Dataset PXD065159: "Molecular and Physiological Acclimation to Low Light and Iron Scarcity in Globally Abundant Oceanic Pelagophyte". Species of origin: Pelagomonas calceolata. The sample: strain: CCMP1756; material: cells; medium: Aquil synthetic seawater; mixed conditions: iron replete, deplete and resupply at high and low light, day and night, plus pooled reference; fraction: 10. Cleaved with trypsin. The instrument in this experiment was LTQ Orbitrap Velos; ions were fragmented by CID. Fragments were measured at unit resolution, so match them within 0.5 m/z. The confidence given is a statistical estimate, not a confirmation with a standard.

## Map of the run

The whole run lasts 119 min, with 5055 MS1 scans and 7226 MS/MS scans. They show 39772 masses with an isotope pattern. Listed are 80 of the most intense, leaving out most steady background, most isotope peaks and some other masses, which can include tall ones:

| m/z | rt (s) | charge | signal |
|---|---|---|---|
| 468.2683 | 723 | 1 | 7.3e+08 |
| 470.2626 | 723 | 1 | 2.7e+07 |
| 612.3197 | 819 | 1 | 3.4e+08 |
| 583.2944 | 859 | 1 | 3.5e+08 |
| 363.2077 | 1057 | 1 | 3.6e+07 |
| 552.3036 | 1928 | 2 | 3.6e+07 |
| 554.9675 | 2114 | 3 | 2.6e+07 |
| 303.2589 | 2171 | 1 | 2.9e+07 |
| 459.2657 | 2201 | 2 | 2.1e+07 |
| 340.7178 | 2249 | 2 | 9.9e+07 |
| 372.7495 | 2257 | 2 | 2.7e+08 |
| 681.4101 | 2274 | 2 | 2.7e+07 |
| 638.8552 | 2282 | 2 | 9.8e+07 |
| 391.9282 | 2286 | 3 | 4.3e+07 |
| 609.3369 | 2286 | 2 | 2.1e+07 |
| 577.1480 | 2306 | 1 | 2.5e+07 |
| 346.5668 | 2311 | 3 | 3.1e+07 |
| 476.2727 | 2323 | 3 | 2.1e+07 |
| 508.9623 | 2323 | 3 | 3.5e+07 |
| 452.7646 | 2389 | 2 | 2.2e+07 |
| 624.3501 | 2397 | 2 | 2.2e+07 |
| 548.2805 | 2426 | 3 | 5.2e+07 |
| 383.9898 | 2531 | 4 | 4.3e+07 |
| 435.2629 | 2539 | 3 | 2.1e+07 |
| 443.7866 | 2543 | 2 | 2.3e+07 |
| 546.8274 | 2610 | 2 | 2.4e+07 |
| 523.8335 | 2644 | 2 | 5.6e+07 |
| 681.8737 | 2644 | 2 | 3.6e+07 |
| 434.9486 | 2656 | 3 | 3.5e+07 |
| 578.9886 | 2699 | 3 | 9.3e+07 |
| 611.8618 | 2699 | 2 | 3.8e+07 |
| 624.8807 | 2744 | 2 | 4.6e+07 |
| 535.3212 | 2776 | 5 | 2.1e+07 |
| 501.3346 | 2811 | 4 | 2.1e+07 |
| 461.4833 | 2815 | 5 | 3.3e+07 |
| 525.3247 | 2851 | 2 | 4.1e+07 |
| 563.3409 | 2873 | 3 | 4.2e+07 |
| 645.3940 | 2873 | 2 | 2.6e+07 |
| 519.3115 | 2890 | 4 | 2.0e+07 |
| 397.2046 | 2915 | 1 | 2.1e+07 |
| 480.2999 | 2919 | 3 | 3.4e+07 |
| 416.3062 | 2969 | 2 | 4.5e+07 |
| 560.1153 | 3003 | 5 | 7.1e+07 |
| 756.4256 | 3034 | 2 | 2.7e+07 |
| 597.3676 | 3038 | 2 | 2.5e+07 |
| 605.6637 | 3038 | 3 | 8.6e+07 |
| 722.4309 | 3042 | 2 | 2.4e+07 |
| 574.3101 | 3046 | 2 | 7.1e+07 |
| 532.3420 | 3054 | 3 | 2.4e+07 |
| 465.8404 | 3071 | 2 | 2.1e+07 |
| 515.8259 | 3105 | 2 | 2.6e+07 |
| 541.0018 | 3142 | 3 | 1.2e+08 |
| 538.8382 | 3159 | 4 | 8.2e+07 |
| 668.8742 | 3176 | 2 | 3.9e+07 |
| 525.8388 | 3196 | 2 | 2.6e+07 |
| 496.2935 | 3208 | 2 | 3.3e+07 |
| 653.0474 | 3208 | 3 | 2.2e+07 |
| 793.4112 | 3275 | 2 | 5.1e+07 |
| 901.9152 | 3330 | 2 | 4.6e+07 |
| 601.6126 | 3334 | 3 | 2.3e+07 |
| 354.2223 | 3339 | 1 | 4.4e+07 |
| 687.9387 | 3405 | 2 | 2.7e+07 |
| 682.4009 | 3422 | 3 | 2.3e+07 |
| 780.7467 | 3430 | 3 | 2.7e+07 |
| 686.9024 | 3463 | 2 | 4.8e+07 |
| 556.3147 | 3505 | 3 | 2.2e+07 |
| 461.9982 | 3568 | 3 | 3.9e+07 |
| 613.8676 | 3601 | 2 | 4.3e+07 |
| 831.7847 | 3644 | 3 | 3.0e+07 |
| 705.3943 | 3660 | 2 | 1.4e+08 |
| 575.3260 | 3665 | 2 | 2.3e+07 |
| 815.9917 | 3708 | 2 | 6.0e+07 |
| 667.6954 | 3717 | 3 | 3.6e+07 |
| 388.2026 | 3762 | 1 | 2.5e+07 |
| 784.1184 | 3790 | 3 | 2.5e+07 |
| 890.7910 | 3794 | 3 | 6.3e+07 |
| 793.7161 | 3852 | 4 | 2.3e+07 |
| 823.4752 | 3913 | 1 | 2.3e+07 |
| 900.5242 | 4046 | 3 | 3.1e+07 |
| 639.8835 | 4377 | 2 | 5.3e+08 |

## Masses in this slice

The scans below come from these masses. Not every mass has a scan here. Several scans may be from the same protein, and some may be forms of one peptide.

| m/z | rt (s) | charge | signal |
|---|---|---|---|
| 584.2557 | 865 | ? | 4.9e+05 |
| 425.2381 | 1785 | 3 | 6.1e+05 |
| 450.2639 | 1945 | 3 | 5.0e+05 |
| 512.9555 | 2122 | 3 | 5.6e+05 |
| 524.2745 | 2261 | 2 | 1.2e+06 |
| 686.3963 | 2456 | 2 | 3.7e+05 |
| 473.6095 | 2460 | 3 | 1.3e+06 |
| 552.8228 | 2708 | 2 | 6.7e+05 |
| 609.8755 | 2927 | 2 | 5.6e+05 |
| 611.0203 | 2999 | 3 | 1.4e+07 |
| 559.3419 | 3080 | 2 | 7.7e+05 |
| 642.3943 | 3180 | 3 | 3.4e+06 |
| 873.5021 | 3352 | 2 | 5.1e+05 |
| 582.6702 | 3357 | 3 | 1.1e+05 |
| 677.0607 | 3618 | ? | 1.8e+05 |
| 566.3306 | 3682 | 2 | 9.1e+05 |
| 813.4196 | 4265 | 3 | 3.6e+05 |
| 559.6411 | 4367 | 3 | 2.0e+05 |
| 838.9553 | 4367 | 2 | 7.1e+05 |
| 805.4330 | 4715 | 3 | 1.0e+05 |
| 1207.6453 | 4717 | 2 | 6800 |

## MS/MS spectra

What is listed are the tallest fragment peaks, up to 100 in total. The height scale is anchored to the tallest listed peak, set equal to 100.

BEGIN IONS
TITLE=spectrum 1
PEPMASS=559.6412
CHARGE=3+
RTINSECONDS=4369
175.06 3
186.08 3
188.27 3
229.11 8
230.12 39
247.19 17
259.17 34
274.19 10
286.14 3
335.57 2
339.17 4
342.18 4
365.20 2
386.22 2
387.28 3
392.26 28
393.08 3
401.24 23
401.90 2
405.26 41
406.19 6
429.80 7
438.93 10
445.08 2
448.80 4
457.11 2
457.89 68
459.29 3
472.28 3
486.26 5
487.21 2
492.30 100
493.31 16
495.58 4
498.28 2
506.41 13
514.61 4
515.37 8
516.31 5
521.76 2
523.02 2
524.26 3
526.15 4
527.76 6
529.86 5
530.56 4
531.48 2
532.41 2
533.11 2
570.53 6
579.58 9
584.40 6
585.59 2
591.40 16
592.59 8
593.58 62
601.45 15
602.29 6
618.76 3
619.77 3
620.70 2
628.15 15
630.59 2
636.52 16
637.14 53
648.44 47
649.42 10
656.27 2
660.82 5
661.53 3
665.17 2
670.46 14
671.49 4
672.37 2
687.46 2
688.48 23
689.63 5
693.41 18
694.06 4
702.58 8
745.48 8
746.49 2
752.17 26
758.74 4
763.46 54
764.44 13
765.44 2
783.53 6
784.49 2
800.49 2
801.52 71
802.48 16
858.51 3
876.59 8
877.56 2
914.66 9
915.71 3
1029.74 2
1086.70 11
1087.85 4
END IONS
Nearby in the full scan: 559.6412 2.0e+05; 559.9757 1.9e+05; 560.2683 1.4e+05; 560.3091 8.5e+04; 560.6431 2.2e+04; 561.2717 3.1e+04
Peptide: (+229.16)-ELESLLDGVSMVR
Est. probability: 99%
From: Aspartokinase (PCAL00307_LOCUS17379, A0A7S4A302)
Assignments: 274.19 [y2]; 405.26 [y3]; 492.30 [y4]; 591.40 [y5]; 648.44 [y6]; 763.46 [y7]; 876.59 [y8]; 438.93 [y8++]; 472.28 [b2]; 601.45 [b3]; 688.48 [b4]; 801.52 [b5]; 914.66 [b6]; 457.89 [b6++]; 1029.74 [b7]; 515.37 [b7++]; 1086.70 [b8]; 593.58 [b9++]; 637.14 [b10++]; 702.58 [b11++]; 752.17 [b12++]; 387.28 [y3-H2O]; 745.48 [y7-H2O]; 858.51 [y8-H2O]; 670.46 [b4-H2O]; 783.53 [b5-H2O]; 506.41 [b7-H2O++]; 628.15 [b10-H2O++]; 693.41 [b11-H2O++]; 406.19 [y3 iso1]; 493.31 [y4 iso1]; 592.59 [y5 iso1]; 602.29 [b3 iso1]; 649.42 [y6 iso1]; 671.49 [b4-H2O iso1]; 689.63 [b4 iso1]; 746.49 [y7-H2O iso1]; 764.44 [y7 iso1]; 784.49 [b5-H2O iso1]; 802.48 [b5 iso1]; 877.56 [y8 iso1]; 915.71 [b6 iso1]; 1087.85 [b8 iso1]

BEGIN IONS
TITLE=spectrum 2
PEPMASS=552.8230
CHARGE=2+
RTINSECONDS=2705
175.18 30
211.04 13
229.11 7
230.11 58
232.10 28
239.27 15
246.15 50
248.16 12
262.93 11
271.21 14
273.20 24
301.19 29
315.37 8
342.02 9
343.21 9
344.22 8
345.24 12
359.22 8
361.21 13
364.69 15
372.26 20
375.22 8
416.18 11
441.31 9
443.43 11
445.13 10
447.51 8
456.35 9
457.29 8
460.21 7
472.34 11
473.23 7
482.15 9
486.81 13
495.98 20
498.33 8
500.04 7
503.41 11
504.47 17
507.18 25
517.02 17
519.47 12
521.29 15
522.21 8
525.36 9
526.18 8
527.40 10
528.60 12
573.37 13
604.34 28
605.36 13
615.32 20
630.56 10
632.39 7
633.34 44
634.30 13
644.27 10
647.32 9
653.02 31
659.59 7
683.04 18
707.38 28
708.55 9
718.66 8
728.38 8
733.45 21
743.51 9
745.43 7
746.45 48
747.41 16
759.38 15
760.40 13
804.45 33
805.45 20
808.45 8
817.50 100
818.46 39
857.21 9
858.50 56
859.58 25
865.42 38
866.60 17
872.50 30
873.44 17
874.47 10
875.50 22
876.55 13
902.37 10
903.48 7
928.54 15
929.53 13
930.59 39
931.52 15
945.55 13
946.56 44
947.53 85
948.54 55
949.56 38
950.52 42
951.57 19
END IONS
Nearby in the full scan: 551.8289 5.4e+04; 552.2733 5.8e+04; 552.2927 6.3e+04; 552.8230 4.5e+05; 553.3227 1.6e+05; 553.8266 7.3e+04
Peptide: (+229.16)-AAC(+57.02)TLAIR
Est. probability: 95%
From: Importin N-terminal domain-containing protein (PCAL00307_LOCUS4952, A0A7S3ZPF3)
Assignments: 175.18 [y1]; 359.22 [y3]; 472.34 [y4]; 573.37 [y5]; 733.45 [y6]; 804.45 [y7]; 301.19 [b1]; 372.26 [b2]; 633.34 [b4]; 746.45 [b5]; 817.50 [b6]; 930.59 [b7]; 271.21 [y2-NH3]; 615.32 [b4-H2O]; 728.38 [b5-H2O]; 273.20 [a1]; 634.30 [b4 iso1]; 747.41 [b5 iso1]; 805.45 [y7 iso1]; 818.46 [b6 iso1]; 931.52 [b7 iso1]

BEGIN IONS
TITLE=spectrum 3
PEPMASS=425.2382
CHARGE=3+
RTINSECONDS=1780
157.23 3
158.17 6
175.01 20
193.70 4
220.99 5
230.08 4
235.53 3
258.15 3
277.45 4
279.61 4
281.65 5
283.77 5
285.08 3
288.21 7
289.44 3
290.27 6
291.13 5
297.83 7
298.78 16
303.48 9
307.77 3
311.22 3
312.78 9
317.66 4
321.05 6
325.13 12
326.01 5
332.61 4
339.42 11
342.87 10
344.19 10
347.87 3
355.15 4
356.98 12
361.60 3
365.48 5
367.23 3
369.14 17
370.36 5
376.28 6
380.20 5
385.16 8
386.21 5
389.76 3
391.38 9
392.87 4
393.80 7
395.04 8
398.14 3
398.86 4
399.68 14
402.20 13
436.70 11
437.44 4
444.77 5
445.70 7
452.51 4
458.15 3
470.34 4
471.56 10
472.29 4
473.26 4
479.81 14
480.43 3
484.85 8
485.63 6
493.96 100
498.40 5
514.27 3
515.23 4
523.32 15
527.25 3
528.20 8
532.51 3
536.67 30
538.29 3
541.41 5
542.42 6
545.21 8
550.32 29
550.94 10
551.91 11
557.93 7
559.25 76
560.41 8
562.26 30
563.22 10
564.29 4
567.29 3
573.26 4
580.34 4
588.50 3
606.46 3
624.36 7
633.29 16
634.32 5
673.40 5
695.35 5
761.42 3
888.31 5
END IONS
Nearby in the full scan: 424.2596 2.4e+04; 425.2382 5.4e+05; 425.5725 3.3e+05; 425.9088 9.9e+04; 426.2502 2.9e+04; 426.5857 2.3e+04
Peptide: (+229.16)-RPGTAC(+57.02)NLR
Est. probability: 99%
From: Uncharacterized protein (PCAL00307_LOCUS6527, A0A7S3ZQY7)
Assignments: 175.01 [y1]; 288.21 [y2]; 402.20 [y3]; 562.26 [y4]; 633.29 [y5]; 888.31 [y8]; 356.98 [b5++]; 436.70 [b6++]; 493.96 [b7++]; 550.32 [b8++]; 545.21 [y4-NH3]; 523.32 [b3-NH3]; 563.22 [y4 iso1]; 634.32 [y5 iso1]

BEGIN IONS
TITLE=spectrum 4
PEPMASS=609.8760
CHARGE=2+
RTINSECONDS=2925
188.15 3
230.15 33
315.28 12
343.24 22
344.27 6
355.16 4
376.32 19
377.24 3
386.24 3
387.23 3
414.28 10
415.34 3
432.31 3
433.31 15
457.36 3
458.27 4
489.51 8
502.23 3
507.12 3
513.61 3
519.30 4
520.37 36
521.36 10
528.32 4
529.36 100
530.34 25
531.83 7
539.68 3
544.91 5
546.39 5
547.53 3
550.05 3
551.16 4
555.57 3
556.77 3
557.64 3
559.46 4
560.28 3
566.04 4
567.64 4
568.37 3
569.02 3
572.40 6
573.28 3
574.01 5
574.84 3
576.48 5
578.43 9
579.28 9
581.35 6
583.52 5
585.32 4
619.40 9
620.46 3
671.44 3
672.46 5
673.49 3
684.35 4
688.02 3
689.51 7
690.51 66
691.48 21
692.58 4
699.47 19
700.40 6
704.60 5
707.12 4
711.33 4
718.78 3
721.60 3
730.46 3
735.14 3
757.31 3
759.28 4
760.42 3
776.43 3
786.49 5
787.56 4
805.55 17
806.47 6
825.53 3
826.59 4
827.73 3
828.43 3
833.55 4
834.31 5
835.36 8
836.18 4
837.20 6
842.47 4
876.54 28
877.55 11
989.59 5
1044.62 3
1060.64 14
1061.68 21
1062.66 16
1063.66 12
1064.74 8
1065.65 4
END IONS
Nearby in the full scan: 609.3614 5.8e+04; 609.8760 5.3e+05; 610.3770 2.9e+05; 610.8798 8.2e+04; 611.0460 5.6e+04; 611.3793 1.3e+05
Peptide: (+229.16)-IADAVSGK(+229.16)
Est. probability: 99%
From: DnaJ homolog subfamily C member 2 (PECAL_4P14540, A0A8J2X0Z1)
Assignments: 376.32 [y1]; 433.31 [y2]; 520.37 [y3]; 619.40 [y4]; 690.51 [y5]; 805.55 [y6]; 876.54 [y7]; 343.24 [b1]; 414.28 [b2]; 529.36 [b3]; 699.47 [b5]; 786.49 [b6]; 672.46 [y5-H2O]; 825.53 [b7-H2O]; 315.28 [a1]; 386.24 [a2]; 377.24 [y1 iso1]; 521.36 [y3 iso1]; 530.34 [b3 iso1]; 620.46 [y4 iso1]; 691.48 [y5 iso1]; 700.40 [b5 iso1]; 806.47 [y6 iso1]; 877.55 [y7 iso1]

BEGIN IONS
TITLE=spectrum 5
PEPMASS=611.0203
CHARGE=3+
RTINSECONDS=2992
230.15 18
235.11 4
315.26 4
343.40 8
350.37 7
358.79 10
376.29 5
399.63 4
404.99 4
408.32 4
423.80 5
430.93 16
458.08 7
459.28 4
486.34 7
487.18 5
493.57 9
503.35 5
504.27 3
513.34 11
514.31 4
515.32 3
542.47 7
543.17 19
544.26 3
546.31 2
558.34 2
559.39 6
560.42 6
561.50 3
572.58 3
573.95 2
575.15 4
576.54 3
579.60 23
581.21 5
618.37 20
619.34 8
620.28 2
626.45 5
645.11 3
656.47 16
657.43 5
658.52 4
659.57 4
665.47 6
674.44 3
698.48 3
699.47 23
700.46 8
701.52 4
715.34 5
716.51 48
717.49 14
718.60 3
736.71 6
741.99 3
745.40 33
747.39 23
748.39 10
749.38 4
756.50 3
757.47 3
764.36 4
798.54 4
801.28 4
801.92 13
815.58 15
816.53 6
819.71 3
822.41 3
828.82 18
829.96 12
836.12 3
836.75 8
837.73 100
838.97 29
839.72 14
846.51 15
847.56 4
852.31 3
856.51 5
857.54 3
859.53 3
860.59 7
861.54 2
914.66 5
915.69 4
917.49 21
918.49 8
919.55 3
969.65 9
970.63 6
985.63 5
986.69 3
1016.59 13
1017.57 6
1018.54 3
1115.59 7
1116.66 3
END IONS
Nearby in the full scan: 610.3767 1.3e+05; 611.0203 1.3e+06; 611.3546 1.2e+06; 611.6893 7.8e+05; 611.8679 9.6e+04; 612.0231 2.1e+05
Peptide: (+229.16)-IC(+57.02)DEVAVVPSK(+229.16)R
Est. probability: 99%
From: 40S ribosomal protein S17 (PCAL00307_LOCUS113, A0A6S8QJP5)
Assignments: 716.51 [y4]; 358.79 [y4++]; 815.58 [y5]; 914.66 [y6]; 985.63 [y7]; 493.57 [y7++]; 543.17 [y8++]; 745.40 [y11++]; 343.40 [b1]; 503.35 [b2]; 618.37 [b3]; 747.39 [b4]; 846.51 [b5]; 917.49 [b6]; 1016.59 [b7]; 1115.59 [b8]; 828.82 [b11++]; 698.48 [y4-H2O]; 699.47 [y4-NH3]; 315.26 [a1]; 619.34 [b3 iso1]; 700.46 [y4-NH3 iso1]; 717.49 [y4 iso1]; 748.39 [b4 iso1]; 816.53 [y5 iso1]; 847.56 [b5 iso1]; 918.49 [b6 iso1]; 986.69 [y7 iso1]; 1017.57 [b7 iso1]; 1116.66 [b8 iso1]

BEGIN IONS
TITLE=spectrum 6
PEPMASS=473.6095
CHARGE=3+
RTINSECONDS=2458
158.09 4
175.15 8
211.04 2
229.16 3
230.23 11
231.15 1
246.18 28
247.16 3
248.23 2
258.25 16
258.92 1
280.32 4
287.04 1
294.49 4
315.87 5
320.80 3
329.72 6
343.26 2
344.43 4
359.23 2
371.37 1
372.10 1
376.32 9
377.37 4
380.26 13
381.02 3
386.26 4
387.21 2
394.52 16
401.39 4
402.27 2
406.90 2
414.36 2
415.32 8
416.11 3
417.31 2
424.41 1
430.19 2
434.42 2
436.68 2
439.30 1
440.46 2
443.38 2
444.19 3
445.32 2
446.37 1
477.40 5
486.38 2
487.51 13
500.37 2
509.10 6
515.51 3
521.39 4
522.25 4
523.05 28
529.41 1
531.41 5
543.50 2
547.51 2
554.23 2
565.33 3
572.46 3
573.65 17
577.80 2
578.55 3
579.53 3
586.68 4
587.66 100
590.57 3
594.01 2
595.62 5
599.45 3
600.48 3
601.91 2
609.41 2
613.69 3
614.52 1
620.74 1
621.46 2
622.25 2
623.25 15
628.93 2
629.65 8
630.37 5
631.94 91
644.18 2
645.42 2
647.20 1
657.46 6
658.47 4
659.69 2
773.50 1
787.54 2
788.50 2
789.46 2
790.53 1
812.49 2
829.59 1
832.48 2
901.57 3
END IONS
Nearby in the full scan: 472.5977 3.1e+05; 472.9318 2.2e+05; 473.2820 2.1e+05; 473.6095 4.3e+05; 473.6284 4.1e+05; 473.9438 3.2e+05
Peptide: (+229.16)-K(+229.16)AEWAEAR
Est. probability: 98%
From: ABC transporter domain-containing protein (PECAL_6P05900, A0A8J2T110)
Assignments: 175.15 [y1]; 246.18 [y2]; 394.52 [b3++]; 487.51 [b4++]; 523.05 [b5++]; 587.66 [b6++]; 623.25 [b7++]

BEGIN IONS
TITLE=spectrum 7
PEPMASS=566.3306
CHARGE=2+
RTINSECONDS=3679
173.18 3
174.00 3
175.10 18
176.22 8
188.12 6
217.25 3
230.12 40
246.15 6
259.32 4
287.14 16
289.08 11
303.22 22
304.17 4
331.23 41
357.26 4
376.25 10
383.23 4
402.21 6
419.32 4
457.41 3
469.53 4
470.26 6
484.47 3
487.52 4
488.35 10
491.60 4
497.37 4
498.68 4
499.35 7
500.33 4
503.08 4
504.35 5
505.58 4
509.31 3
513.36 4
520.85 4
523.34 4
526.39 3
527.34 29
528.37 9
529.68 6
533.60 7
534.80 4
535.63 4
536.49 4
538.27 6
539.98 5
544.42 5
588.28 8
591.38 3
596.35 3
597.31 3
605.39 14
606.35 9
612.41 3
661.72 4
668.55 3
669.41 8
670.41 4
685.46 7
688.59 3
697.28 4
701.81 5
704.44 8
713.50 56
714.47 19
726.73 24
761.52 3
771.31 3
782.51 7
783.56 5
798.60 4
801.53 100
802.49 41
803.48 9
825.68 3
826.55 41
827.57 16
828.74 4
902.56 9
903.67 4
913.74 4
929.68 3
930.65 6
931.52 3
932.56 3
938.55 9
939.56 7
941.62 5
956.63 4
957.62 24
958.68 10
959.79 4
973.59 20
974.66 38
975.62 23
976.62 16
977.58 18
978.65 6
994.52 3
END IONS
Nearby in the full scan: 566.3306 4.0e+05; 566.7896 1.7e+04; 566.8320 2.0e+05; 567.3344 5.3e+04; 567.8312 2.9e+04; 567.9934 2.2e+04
Peptide: (+229.16)-TPVWLMR
Est. probability: 98%
From: Uroporphyrinogen decarboxylase (PCAL00307_LOCUS17894, A0A7S4EB91)
Assignments: 175.10 [y1]; 419.32 [y3]; 605.39 [y4]; 704.44 [y5]; 801.53 [y6]; 331.23 [b1]; 527.34 [b3]; 713.50 [b4]; 826.55 [b5]; 957.62 [b6]; 588.28 [y4-NH3]; 509.31 [b3-H2O]; 499.35 [a3]; 303.22 [a1 or y4++]; 528.37 [b3 iso1]; 714.47 [b4 iso1]; 802.49 [y6 iso1]; 827.57 [b5 iso1]; 958.68 [b6 iso1]

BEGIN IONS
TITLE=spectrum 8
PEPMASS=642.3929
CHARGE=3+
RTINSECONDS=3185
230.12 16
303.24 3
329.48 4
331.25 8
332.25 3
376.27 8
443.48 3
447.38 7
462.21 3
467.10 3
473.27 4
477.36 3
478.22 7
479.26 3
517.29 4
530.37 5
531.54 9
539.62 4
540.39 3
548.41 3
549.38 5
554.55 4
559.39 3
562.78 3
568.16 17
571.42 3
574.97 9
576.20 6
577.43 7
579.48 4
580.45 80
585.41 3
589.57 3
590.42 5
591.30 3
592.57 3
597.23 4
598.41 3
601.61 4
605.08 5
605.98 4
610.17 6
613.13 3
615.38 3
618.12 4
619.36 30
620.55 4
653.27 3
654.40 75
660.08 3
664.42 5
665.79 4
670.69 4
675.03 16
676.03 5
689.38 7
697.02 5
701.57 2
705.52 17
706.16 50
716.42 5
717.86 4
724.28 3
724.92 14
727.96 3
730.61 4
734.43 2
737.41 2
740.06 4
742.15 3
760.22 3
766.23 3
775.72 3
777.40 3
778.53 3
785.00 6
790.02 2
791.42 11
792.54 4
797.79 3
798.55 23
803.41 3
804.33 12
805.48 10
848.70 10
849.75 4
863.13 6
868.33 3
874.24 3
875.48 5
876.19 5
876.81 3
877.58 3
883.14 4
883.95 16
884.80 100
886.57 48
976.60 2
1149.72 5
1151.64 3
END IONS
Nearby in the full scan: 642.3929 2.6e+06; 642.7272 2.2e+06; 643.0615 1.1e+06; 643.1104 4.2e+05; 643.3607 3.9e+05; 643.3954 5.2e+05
Peptide: (+229.16)-TFVSLK(+229.16)GDATAK(+229.16)
Est. probability: 99%
From: Uncharacterized protein (PCAL00307_LOCUS6527, A0A7S3ZQY7)
Assignments: 376.27 [y1]; 447.38 [y2]; 548.41 [y3]; 619.36 [y4]; 734.43 [y5]; 791.42 [y6]; 574.97 [y7++]; 675.03 [y9++]; 724.92 [y10++]; 331.25 [b1]; 478.22 [b2]; 577.43 [b3]; 664.42 [b4]; 777.40 [b5]; 568.16 [b6++]; 530.37 [y3-H2O]; 303.24 [a1]; 549.38 [a3]; 620.55 [y4 iso1]; 792.54 [y6 iso1]

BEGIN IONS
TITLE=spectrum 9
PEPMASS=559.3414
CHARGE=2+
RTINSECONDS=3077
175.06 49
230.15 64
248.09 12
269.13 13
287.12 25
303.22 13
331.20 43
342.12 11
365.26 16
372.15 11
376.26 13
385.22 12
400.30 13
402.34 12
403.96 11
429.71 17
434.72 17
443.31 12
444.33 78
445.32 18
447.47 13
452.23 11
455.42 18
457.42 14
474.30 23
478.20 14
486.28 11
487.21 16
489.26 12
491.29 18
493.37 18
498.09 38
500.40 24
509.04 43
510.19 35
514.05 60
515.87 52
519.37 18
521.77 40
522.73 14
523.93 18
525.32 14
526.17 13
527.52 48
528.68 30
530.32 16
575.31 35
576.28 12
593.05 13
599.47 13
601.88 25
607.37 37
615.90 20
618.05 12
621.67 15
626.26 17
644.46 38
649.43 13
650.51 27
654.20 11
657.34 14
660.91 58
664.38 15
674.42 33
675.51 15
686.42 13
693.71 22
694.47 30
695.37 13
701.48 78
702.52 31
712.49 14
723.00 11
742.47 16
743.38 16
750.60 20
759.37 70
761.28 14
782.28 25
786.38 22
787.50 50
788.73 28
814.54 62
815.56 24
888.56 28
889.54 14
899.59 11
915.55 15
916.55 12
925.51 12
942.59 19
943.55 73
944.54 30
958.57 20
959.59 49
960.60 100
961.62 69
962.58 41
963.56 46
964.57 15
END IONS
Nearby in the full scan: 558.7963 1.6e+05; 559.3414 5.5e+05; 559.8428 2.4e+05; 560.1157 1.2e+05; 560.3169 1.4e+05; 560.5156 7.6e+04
Peptide: (+229.16)-TLVTGLER
Est. probability: 95%
From: Importin N-terminal domain-containing protein (PCAL00307_LOCUS4952, A0A7S3ZPF3)
Assignments: 175.06 [y1]; 474.30 [y4]; 575.31 [y5]; 674.42 [y6]; 787.50 [y7]; 331.20 [b1]; 444.33 [b2]; 644.46 [b4]; 701.48 [b5]; 814.54 [b6]; 943.55 [b7]; 287.12 [y2-NH3]; 657.34 [y6-NH3]; 525.32 [b3-H2O]; 303.22 [a1]; 445.32 [b2 iso1]; 576.28 [y5 iso1]; 675.51 [y6 iso1]; 702.52 [b5 iso1]; 815.56 [b6 iso1]; 944.54 [b7 iso1]

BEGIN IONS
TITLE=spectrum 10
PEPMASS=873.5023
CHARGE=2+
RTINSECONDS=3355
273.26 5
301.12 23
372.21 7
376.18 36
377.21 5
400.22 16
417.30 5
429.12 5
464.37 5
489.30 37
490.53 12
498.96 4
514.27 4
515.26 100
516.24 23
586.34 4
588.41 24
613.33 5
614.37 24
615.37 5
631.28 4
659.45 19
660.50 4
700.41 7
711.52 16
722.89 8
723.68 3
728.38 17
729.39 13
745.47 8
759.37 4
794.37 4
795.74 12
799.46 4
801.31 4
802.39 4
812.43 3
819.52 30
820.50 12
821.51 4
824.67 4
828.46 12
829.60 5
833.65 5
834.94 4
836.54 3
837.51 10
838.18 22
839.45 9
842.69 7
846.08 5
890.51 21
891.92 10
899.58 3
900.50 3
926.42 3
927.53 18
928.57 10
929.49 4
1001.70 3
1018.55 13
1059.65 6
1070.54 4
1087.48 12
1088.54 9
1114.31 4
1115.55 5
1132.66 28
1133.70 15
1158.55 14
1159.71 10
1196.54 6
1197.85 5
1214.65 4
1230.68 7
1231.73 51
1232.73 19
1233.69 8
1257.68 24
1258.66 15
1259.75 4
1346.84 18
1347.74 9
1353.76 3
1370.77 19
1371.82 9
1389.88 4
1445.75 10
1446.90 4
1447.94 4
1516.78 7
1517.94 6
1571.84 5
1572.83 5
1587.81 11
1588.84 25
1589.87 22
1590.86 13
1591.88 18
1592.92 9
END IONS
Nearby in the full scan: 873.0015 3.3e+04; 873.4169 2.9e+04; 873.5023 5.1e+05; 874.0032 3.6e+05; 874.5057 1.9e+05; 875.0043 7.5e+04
Peptide: (+229.16)-AVDVNQAC(+57.02)AVLK(+229.16)
Est. probability: 99%
From: Importin N-terminal domain-containing protein (PCAL00307_LOCUS4952, A0A7S3ZPF3)
Assignments: 376.18 [y1]; 489.30 [y2]; 588.41 [y3]; 659.45 [y4]; 819.52 [y5]; 890.51 [y6]; 1018.55 [y7]; 1132.66 [y8]; 1231.73 [y9]; 1346.84 [y10]; 1445.75 [y11]; 301.12 [b1]; 400.22 [b2]; 515.26 [b3]; 614.37 [b4]; 728.38 [b5]; 927.53 [b7]; 1087.48 [b8]; 1158.55 [b9]; 1257.68 [b10]; 1370.77 [b11]; 802.39 [y5-NH3]; 1115.55 [y8-NH3]; 1214.65 [y9-NH3]; 711.52 [b5-NH3]; 839.45 [b6-NH3]; 1070.54 [b8-NH3]; 1353.76 [b11-NH3]; 273.26 [a1]; 372.21 [a2]; 586.34 [a4]; 700.41 [a5]; 828.46 [a6]; 899.58 [a7]; 377.21 [y1 iso1]; 516.24 [b3 iso1]; 615.37 [b4 iso1]; 660.50 [y4 iso1]; 820.50 [y5 iso1]; 928.57 [b7 iso1]; 1088.54 [b8 iso1]; 1133.70 [y8 iso1]; 1159.71 [b9 iso1]; 1232.73 [y9 iso1]; 1258.66 [b10 iso1]; 1347.74 [y10 iso1]; 1371.82 [b11 iso1]; 1446.90 [y11 iso1]

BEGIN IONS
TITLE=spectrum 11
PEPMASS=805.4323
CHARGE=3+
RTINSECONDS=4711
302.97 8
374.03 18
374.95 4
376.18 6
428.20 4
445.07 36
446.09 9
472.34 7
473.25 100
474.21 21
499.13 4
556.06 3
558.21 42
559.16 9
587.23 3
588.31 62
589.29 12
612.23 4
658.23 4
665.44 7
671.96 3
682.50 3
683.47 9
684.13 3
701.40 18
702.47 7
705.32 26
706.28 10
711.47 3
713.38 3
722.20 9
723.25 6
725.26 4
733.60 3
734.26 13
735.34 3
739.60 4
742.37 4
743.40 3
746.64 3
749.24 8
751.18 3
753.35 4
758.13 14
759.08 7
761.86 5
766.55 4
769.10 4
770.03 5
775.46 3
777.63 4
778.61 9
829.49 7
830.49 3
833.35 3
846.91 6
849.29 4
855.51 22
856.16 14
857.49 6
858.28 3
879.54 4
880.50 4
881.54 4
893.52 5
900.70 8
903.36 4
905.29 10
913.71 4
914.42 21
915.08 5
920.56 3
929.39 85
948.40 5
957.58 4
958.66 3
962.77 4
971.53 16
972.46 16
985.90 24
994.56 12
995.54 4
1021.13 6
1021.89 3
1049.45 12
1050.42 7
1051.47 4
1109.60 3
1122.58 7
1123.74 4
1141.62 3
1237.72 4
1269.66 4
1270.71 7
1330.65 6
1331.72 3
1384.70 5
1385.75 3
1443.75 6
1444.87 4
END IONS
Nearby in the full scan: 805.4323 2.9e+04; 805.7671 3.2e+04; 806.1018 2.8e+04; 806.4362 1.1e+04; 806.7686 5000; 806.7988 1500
Peptide: (+42.01)-MEAALFQDTPALLAAQLDPK(+229.16)
Est. probability: 99%
From: Importin N-terminal domain-containing protein (PCAL00307_LOCUS4952, A0A7S3ZPF3)
Assignments: 376.18 [y1]; 473.25 [y2]; 588.31 [y3]; 701.40 [y4]; 829.49 [y5]; 971.53 [y7]; 734.26 [y12++]; 855.51 [y14++]; 929.39 [y15++]; 985.90 [y16++]; 1021.13 [y17++]; 302.97 [b2]; 374.03 [b3]; 445.07 [b4]; 558.21 [b5]; 705.32 [b6]; 833.35 [b7]; 948.40 [b8]; 1049.45 [b9]; 1330.65 [b12]; 1443.75 [b13]; 722.20 [b13++]; 758.13 [b14++]; 914.42 [b17++]; 683.47 [y11++ or y4-H2O]; 374.95 [b3 iso1]; 446.09 [b4 iso1]; 474.21 [y2 iso1]; 559.16 [b5 iso1]; 589.29 [y3 iso1]; 702.47 [y4 iso1]; 706.28 [b6 iso1]; 830.49 [y5 iso1]; 1050.42 [b9 iso1]; 1331.72 [b12 iso1]; 1444.87 [b13 iso1]

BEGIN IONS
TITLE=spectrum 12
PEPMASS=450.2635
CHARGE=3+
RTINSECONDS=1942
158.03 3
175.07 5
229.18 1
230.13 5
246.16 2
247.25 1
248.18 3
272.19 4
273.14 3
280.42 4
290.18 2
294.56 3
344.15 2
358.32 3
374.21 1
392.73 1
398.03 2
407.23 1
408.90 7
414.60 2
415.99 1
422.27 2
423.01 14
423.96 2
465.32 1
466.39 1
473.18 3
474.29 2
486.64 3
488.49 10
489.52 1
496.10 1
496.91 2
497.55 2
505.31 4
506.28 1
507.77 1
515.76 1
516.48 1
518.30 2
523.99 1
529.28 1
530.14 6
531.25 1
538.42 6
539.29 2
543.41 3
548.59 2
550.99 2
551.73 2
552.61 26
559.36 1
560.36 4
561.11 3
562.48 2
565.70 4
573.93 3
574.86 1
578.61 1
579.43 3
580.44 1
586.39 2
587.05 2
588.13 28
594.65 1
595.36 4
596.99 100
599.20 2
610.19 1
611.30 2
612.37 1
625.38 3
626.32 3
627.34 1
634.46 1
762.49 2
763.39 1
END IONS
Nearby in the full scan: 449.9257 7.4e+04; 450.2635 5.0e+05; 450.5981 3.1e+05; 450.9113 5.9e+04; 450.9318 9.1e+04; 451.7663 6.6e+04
Peptide: (+229.16)-K(+229.16)QEMQAR
Est. probability: 99%
From: Uncharacterized protein (PECAL_6P17360, A0A8J2X3X4)
Assignments: 175.07 [y1]; 505.31 [y4]; 423.01 [b3++]; 488.49 [b4++]; 552.61 [b5++]; 588.13 [b6++]; 506.28 [y4 iso1]

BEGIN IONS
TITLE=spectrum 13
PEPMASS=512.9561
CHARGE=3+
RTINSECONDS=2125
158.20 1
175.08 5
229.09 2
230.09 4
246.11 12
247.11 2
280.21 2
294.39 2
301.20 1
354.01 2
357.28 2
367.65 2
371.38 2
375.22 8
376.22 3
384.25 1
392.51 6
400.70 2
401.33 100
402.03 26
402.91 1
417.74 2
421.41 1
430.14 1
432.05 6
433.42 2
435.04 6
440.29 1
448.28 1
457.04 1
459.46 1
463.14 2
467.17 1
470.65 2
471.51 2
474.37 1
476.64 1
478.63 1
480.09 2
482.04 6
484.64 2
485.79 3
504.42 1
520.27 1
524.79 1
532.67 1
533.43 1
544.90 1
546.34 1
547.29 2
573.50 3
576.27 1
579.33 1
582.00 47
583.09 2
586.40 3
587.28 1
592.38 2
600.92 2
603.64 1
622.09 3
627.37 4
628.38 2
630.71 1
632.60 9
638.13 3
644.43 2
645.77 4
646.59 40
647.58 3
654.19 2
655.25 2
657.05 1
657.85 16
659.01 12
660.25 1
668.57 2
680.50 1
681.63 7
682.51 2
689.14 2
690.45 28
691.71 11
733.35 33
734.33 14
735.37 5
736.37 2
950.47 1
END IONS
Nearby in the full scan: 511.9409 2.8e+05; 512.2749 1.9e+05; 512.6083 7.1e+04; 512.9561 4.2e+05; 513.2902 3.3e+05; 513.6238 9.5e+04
Peptide: (+229.16)-K(+229.16)FQQGDEAR
Est. probability: 99%
From: isoleucine--tRNA ligase (PCAL00307_LOCUS3508, A0A7S3ZN01)
Assignments: 175.08 [y1]; 246.11 [y2]; 375.22 [y3]; 402.03 [y7++]; 582.00 [b6++]; 646.59 [b7++]; 376.22 [y3 iso1]

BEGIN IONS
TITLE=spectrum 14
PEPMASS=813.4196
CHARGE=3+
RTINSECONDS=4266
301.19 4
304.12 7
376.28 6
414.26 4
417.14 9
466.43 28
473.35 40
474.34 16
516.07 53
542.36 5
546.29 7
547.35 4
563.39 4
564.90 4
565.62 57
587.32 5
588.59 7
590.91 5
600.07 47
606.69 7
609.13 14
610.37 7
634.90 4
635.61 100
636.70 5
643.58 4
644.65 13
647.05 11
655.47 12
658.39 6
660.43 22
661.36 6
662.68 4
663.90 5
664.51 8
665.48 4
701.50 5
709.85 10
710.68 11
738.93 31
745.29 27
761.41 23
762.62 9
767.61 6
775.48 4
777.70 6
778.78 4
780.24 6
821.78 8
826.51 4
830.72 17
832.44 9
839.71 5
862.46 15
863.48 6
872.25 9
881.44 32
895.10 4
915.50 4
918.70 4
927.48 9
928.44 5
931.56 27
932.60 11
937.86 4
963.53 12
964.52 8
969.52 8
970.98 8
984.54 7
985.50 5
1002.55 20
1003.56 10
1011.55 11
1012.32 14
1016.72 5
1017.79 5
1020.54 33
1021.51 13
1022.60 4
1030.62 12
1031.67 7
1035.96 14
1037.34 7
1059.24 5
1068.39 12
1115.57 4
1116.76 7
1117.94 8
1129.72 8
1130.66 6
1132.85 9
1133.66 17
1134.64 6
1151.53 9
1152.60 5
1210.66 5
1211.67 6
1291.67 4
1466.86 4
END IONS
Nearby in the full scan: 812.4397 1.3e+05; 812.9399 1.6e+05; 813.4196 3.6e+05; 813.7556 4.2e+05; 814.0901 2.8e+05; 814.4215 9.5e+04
Peptide: (+229.16)-EGFTPAVVVSAMGTTTNELER
Est. probability: 99%
From: Aspartokinase (PCAL00307_LOCUS17379, A0A7S4A302)
Assignments: 304.12 [y2]; 417.14 [y3]; 546.29 [y4]; 660.43 [y5]; 862.46 [y7]; 963.53 [y8]; 1020.54 [y9]; 1151.53 [y10]; 655.47 [y12++]; 1012.32 [y19++]; 563.39 [b3]; 664.51 [b4]; 832.44 [b6]; 931.56 [b7]; 466.43 [b7++]; 1030.62 [b8]; 516.07 [b8++]; 1129.72 [b9]; 565.62 [b9++]; 609.13 [b10++]; 644.65 [b11++]; 709.85 [b12++]; 1011.55 [b18++]; 1068.39 [b19++]; 1132.85 [b20++]; 1291.67 [y12-H2O]; 600.07 [b10-H2O++]; 635.61 [b11-H2O++]; 881.44 [b16-H2O++]; 761.41 [y6 or b5]; 830.72 [b15-H2O++ or y16-H2O++]; 1002.55 [y9-H2O or b18-H2O++]; 661.36 [y5 iso1]; 665.48 [b4 iso1]; 863.48 [y7 iso1]; 932.60 [b7 iso1]; 964.52 [y8 iso1]; 1021.51 [y9 iso1]; 1031.67 [b8 iso1]; 1130.66 [b9 iso1]; 1152.60 [y10 iso1]

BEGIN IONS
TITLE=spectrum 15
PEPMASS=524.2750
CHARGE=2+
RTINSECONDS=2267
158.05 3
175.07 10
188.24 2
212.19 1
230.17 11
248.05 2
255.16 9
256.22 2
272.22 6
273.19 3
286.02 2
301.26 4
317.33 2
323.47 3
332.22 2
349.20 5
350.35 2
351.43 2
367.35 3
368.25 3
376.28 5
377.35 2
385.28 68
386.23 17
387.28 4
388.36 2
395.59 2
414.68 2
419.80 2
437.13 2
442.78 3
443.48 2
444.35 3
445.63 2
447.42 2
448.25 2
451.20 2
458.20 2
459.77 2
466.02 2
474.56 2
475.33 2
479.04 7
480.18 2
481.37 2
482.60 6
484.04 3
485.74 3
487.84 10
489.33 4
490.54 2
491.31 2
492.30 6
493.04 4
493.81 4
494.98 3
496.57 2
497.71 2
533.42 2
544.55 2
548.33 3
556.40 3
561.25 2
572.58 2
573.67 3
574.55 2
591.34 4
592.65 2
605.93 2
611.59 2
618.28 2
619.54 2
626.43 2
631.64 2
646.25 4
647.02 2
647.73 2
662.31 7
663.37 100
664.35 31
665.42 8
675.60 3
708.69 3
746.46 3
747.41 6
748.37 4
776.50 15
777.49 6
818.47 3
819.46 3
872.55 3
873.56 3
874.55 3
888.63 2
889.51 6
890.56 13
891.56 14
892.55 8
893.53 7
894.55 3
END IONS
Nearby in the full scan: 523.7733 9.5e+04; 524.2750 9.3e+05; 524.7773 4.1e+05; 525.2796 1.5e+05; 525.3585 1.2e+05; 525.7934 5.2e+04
Peptide: (+229.16)-ASC(+57.02)DLPR
Est. probability: 85%
From: Uncharacterized protein (PCAL00307_LOCUS11918, A0A7S3ZWX2)
Assignments: 175.07 [y1]; 272.22 [y2]; 385.28 [y3]; 747.41 [y6]; 301.26 [b1]; 548.33 [b3]; 663.37 [b4]; 776.50 [b5]; 873.56 [b6]; 255.16 [y2-NH3]; 386.23 [y3 iso1]; 664.35 [b4 iso1]; 748.37 [y6 iso1]; 777.49 [b5 iso1]

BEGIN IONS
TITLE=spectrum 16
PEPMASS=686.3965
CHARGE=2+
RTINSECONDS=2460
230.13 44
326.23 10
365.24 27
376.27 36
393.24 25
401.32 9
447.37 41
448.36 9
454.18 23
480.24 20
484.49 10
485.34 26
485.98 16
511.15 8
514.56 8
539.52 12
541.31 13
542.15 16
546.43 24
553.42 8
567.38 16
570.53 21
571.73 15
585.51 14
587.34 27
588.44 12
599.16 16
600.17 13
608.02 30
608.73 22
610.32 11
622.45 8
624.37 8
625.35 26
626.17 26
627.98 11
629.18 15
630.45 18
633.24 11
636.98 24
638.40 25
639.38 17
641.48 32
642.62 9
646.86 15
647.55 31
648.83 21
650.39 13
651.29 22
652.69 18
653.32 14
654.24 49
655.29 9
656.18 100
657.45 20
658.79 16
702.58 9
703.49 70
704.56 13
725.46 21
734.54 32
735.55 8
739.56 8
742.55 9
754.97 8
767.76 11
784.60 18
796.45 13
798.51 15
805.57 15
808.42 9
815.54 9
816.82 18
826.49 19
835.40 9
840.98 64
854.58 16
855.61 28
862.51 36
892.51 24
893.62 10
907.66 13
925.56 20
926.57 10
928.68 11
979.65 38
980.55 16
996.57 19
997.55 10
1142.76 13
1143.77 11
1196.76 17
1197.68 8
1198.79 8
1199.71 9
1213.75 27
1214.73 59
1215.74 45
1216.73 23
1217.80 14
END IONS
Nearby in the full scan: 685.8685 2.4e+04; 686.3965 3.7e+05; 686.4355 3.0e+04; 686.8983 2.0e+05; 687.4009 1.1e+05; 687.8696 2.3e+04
Peptide: (+229.16)-YSSASTVAK(+229.16)
Est. probability: 99%
From: Vacuolar protein sorting-associated protein 45 (PECAL_3P09350, A0A8J2SE02)
Assignments: 376.27 [y1]; 447.37 [y2]; 546.43 [y3]; 647.55 [y4]; 734.54 [y5]; 805.57 [y6]; 892.51 [y7]; 979.65 [y8]; 393.24 [b1]; 480.24 [b2]; 567.38 [b3]; 638.40 [b4]; 725.46 [b5]; 826.49 [b6]; 925.56 [b7]; 996.57 [b8]; 630.45 [y4-NH3]; 808.42 [b6-H2O]; 365.24 [a1]; 448.36 [y2 iso1]; 735.55 [y5 iso1]; 893.62 [y7 iso1]; 926.57 [b7 iso1]; 980.55 [y8 iso1]; 997.55 [b8 iso1]

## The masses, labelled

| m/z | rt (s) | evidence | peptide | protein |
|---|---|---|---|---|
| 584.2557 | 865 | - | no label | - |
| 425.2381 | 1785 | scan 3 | (+229.16)-RPGTAC(+57.02)NLR | Uncharacterized protein (A0A7S3ZQY7) |
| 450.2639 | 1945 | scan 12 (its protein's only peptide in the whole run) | (+229.16)-K(+229.16)QEMQAR | Uncharacterized protein (A0A8J2X3X4) (rests on one peptide) |
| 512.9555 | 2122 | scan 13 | (+229.16)-K(+229.16)FQQGDEAR | isoleucine--tRNA ligase (A0A7S3ZN01) |
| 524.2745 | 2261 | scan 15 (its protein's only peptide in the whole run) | (+229.16)-ASC(+57.02)DLPR | Uncharacterized protein (A0A7S3ZWX2) (rests on one peptide) |
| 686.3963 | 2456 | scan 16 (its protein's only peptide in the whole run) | (+229.16)-YSSASTVAK(+229.16) | Vacuolar protein sorting-associated protein 45 (A0A8J2SE02) (rests on one peptide) |
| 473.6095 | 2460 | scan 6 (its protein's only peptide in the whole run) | (+229.16)-K(+229.16)AEWAEAR | ABC transporter domain-containing protein (A0A8J2T110) (rests on one peptide) |
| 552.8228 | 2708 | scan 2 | (+229.16)-AAC(+57.02)TLAIR | Importin N-terminal domain-containing protein (A0A7S3ZPF3) |
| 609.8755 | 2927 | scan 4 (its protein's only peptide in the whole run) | (+229.16)-IADAVSGK(+229.16) | DnaJ homolog subfamily C member 2 (A0A8J2X0Z1) (rests on one peptide) |
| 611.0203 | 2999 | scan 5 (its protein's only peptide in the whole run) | (+229.16)-IC(+57.02)DEVAVVPSK(+229.16)R | 40S ribosomal protein S17 (A0A6S8QJP5) (rests on one peptide) |
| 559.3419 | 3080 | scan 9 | (+229.16)-TLVTGLER | Importin N-terminal domain-containing protein (A0A7S3ZPF3) |
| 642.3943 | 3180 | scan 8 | (+229.16)-TFVSLK(+229.16)GDATAK(+229.16) | Uncharacterized protein (A0A7S3ZQY7) |
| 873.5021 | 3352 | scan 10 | (+229.16)-AVDVNQAC(+57.02)AVLK(+229.16) | Importin N-terminal domain-containing protein (A0A7S3ZPF3) |
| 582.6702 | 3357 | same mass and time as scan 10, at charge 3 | (+229.16)-AVDVNQAC(+57.02)AVLK(+229.16) | Importin N-terminal domain-containing protein (A0A7S3ZPF3) |
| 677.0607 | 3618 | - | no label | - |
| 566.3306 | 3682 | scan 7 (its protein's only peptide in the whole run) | (+229.16)-TPVWLMR | Uroporphyrinogen decarboxylase (A0A7S4EB91) (rests on one peptide) |
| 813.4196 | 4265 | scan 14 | (+229.16)-EGFTPAVVVSAMGTTTNELER | Aspartokinase (A0A7S4A302) |
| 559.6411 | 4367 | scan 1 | (+229.16)-ELESLLDGVSMVR | Aspartokinase (A0A7S4A302) |
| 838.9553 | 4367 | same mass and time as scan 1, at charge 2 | (+229.16)-ELESLLDGVSMVR | Aspartokinase (A0A7S4A302) |
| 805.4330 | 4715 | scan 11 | (+42.01)-MEAALFQDTPALLAAQLDPK(+229.16) | Importin N-terminal domain-containing protein (A0A7S3ZPF3) |
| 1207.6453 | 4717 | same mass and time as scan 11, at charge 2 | (+42.01)-MEAALFQDTPALLAAQLDPK(+229.16) | Importin N-terminal domain-containing protein (A0A7S3ZPF3) |

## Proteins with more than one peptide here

- Scans 1 and 14: 2 peptides of Aspartokinase (PCAL00307_LOCUS17379, A0A7S4A302). These scans cover residues 84-104 and 147-159 of its 535 residues.
- Scans 2, 9, 10 and 11: 4 peptides of Importin N-terminal domain-containing protein (PCAL00307_LOCUS4952, A0A7S3ZPF3). These scans cover residues 1-20, 194-201, 1004-1015 and 1086-1093 of its 1177 residues.
- Scans 3 and 8: 2 peptides of Uncharacterized protein (PCAL00307_LOCUS6527, A0A7S3ZQY7). These scans cover residues 165-173 and 412-423 of its 436 residues.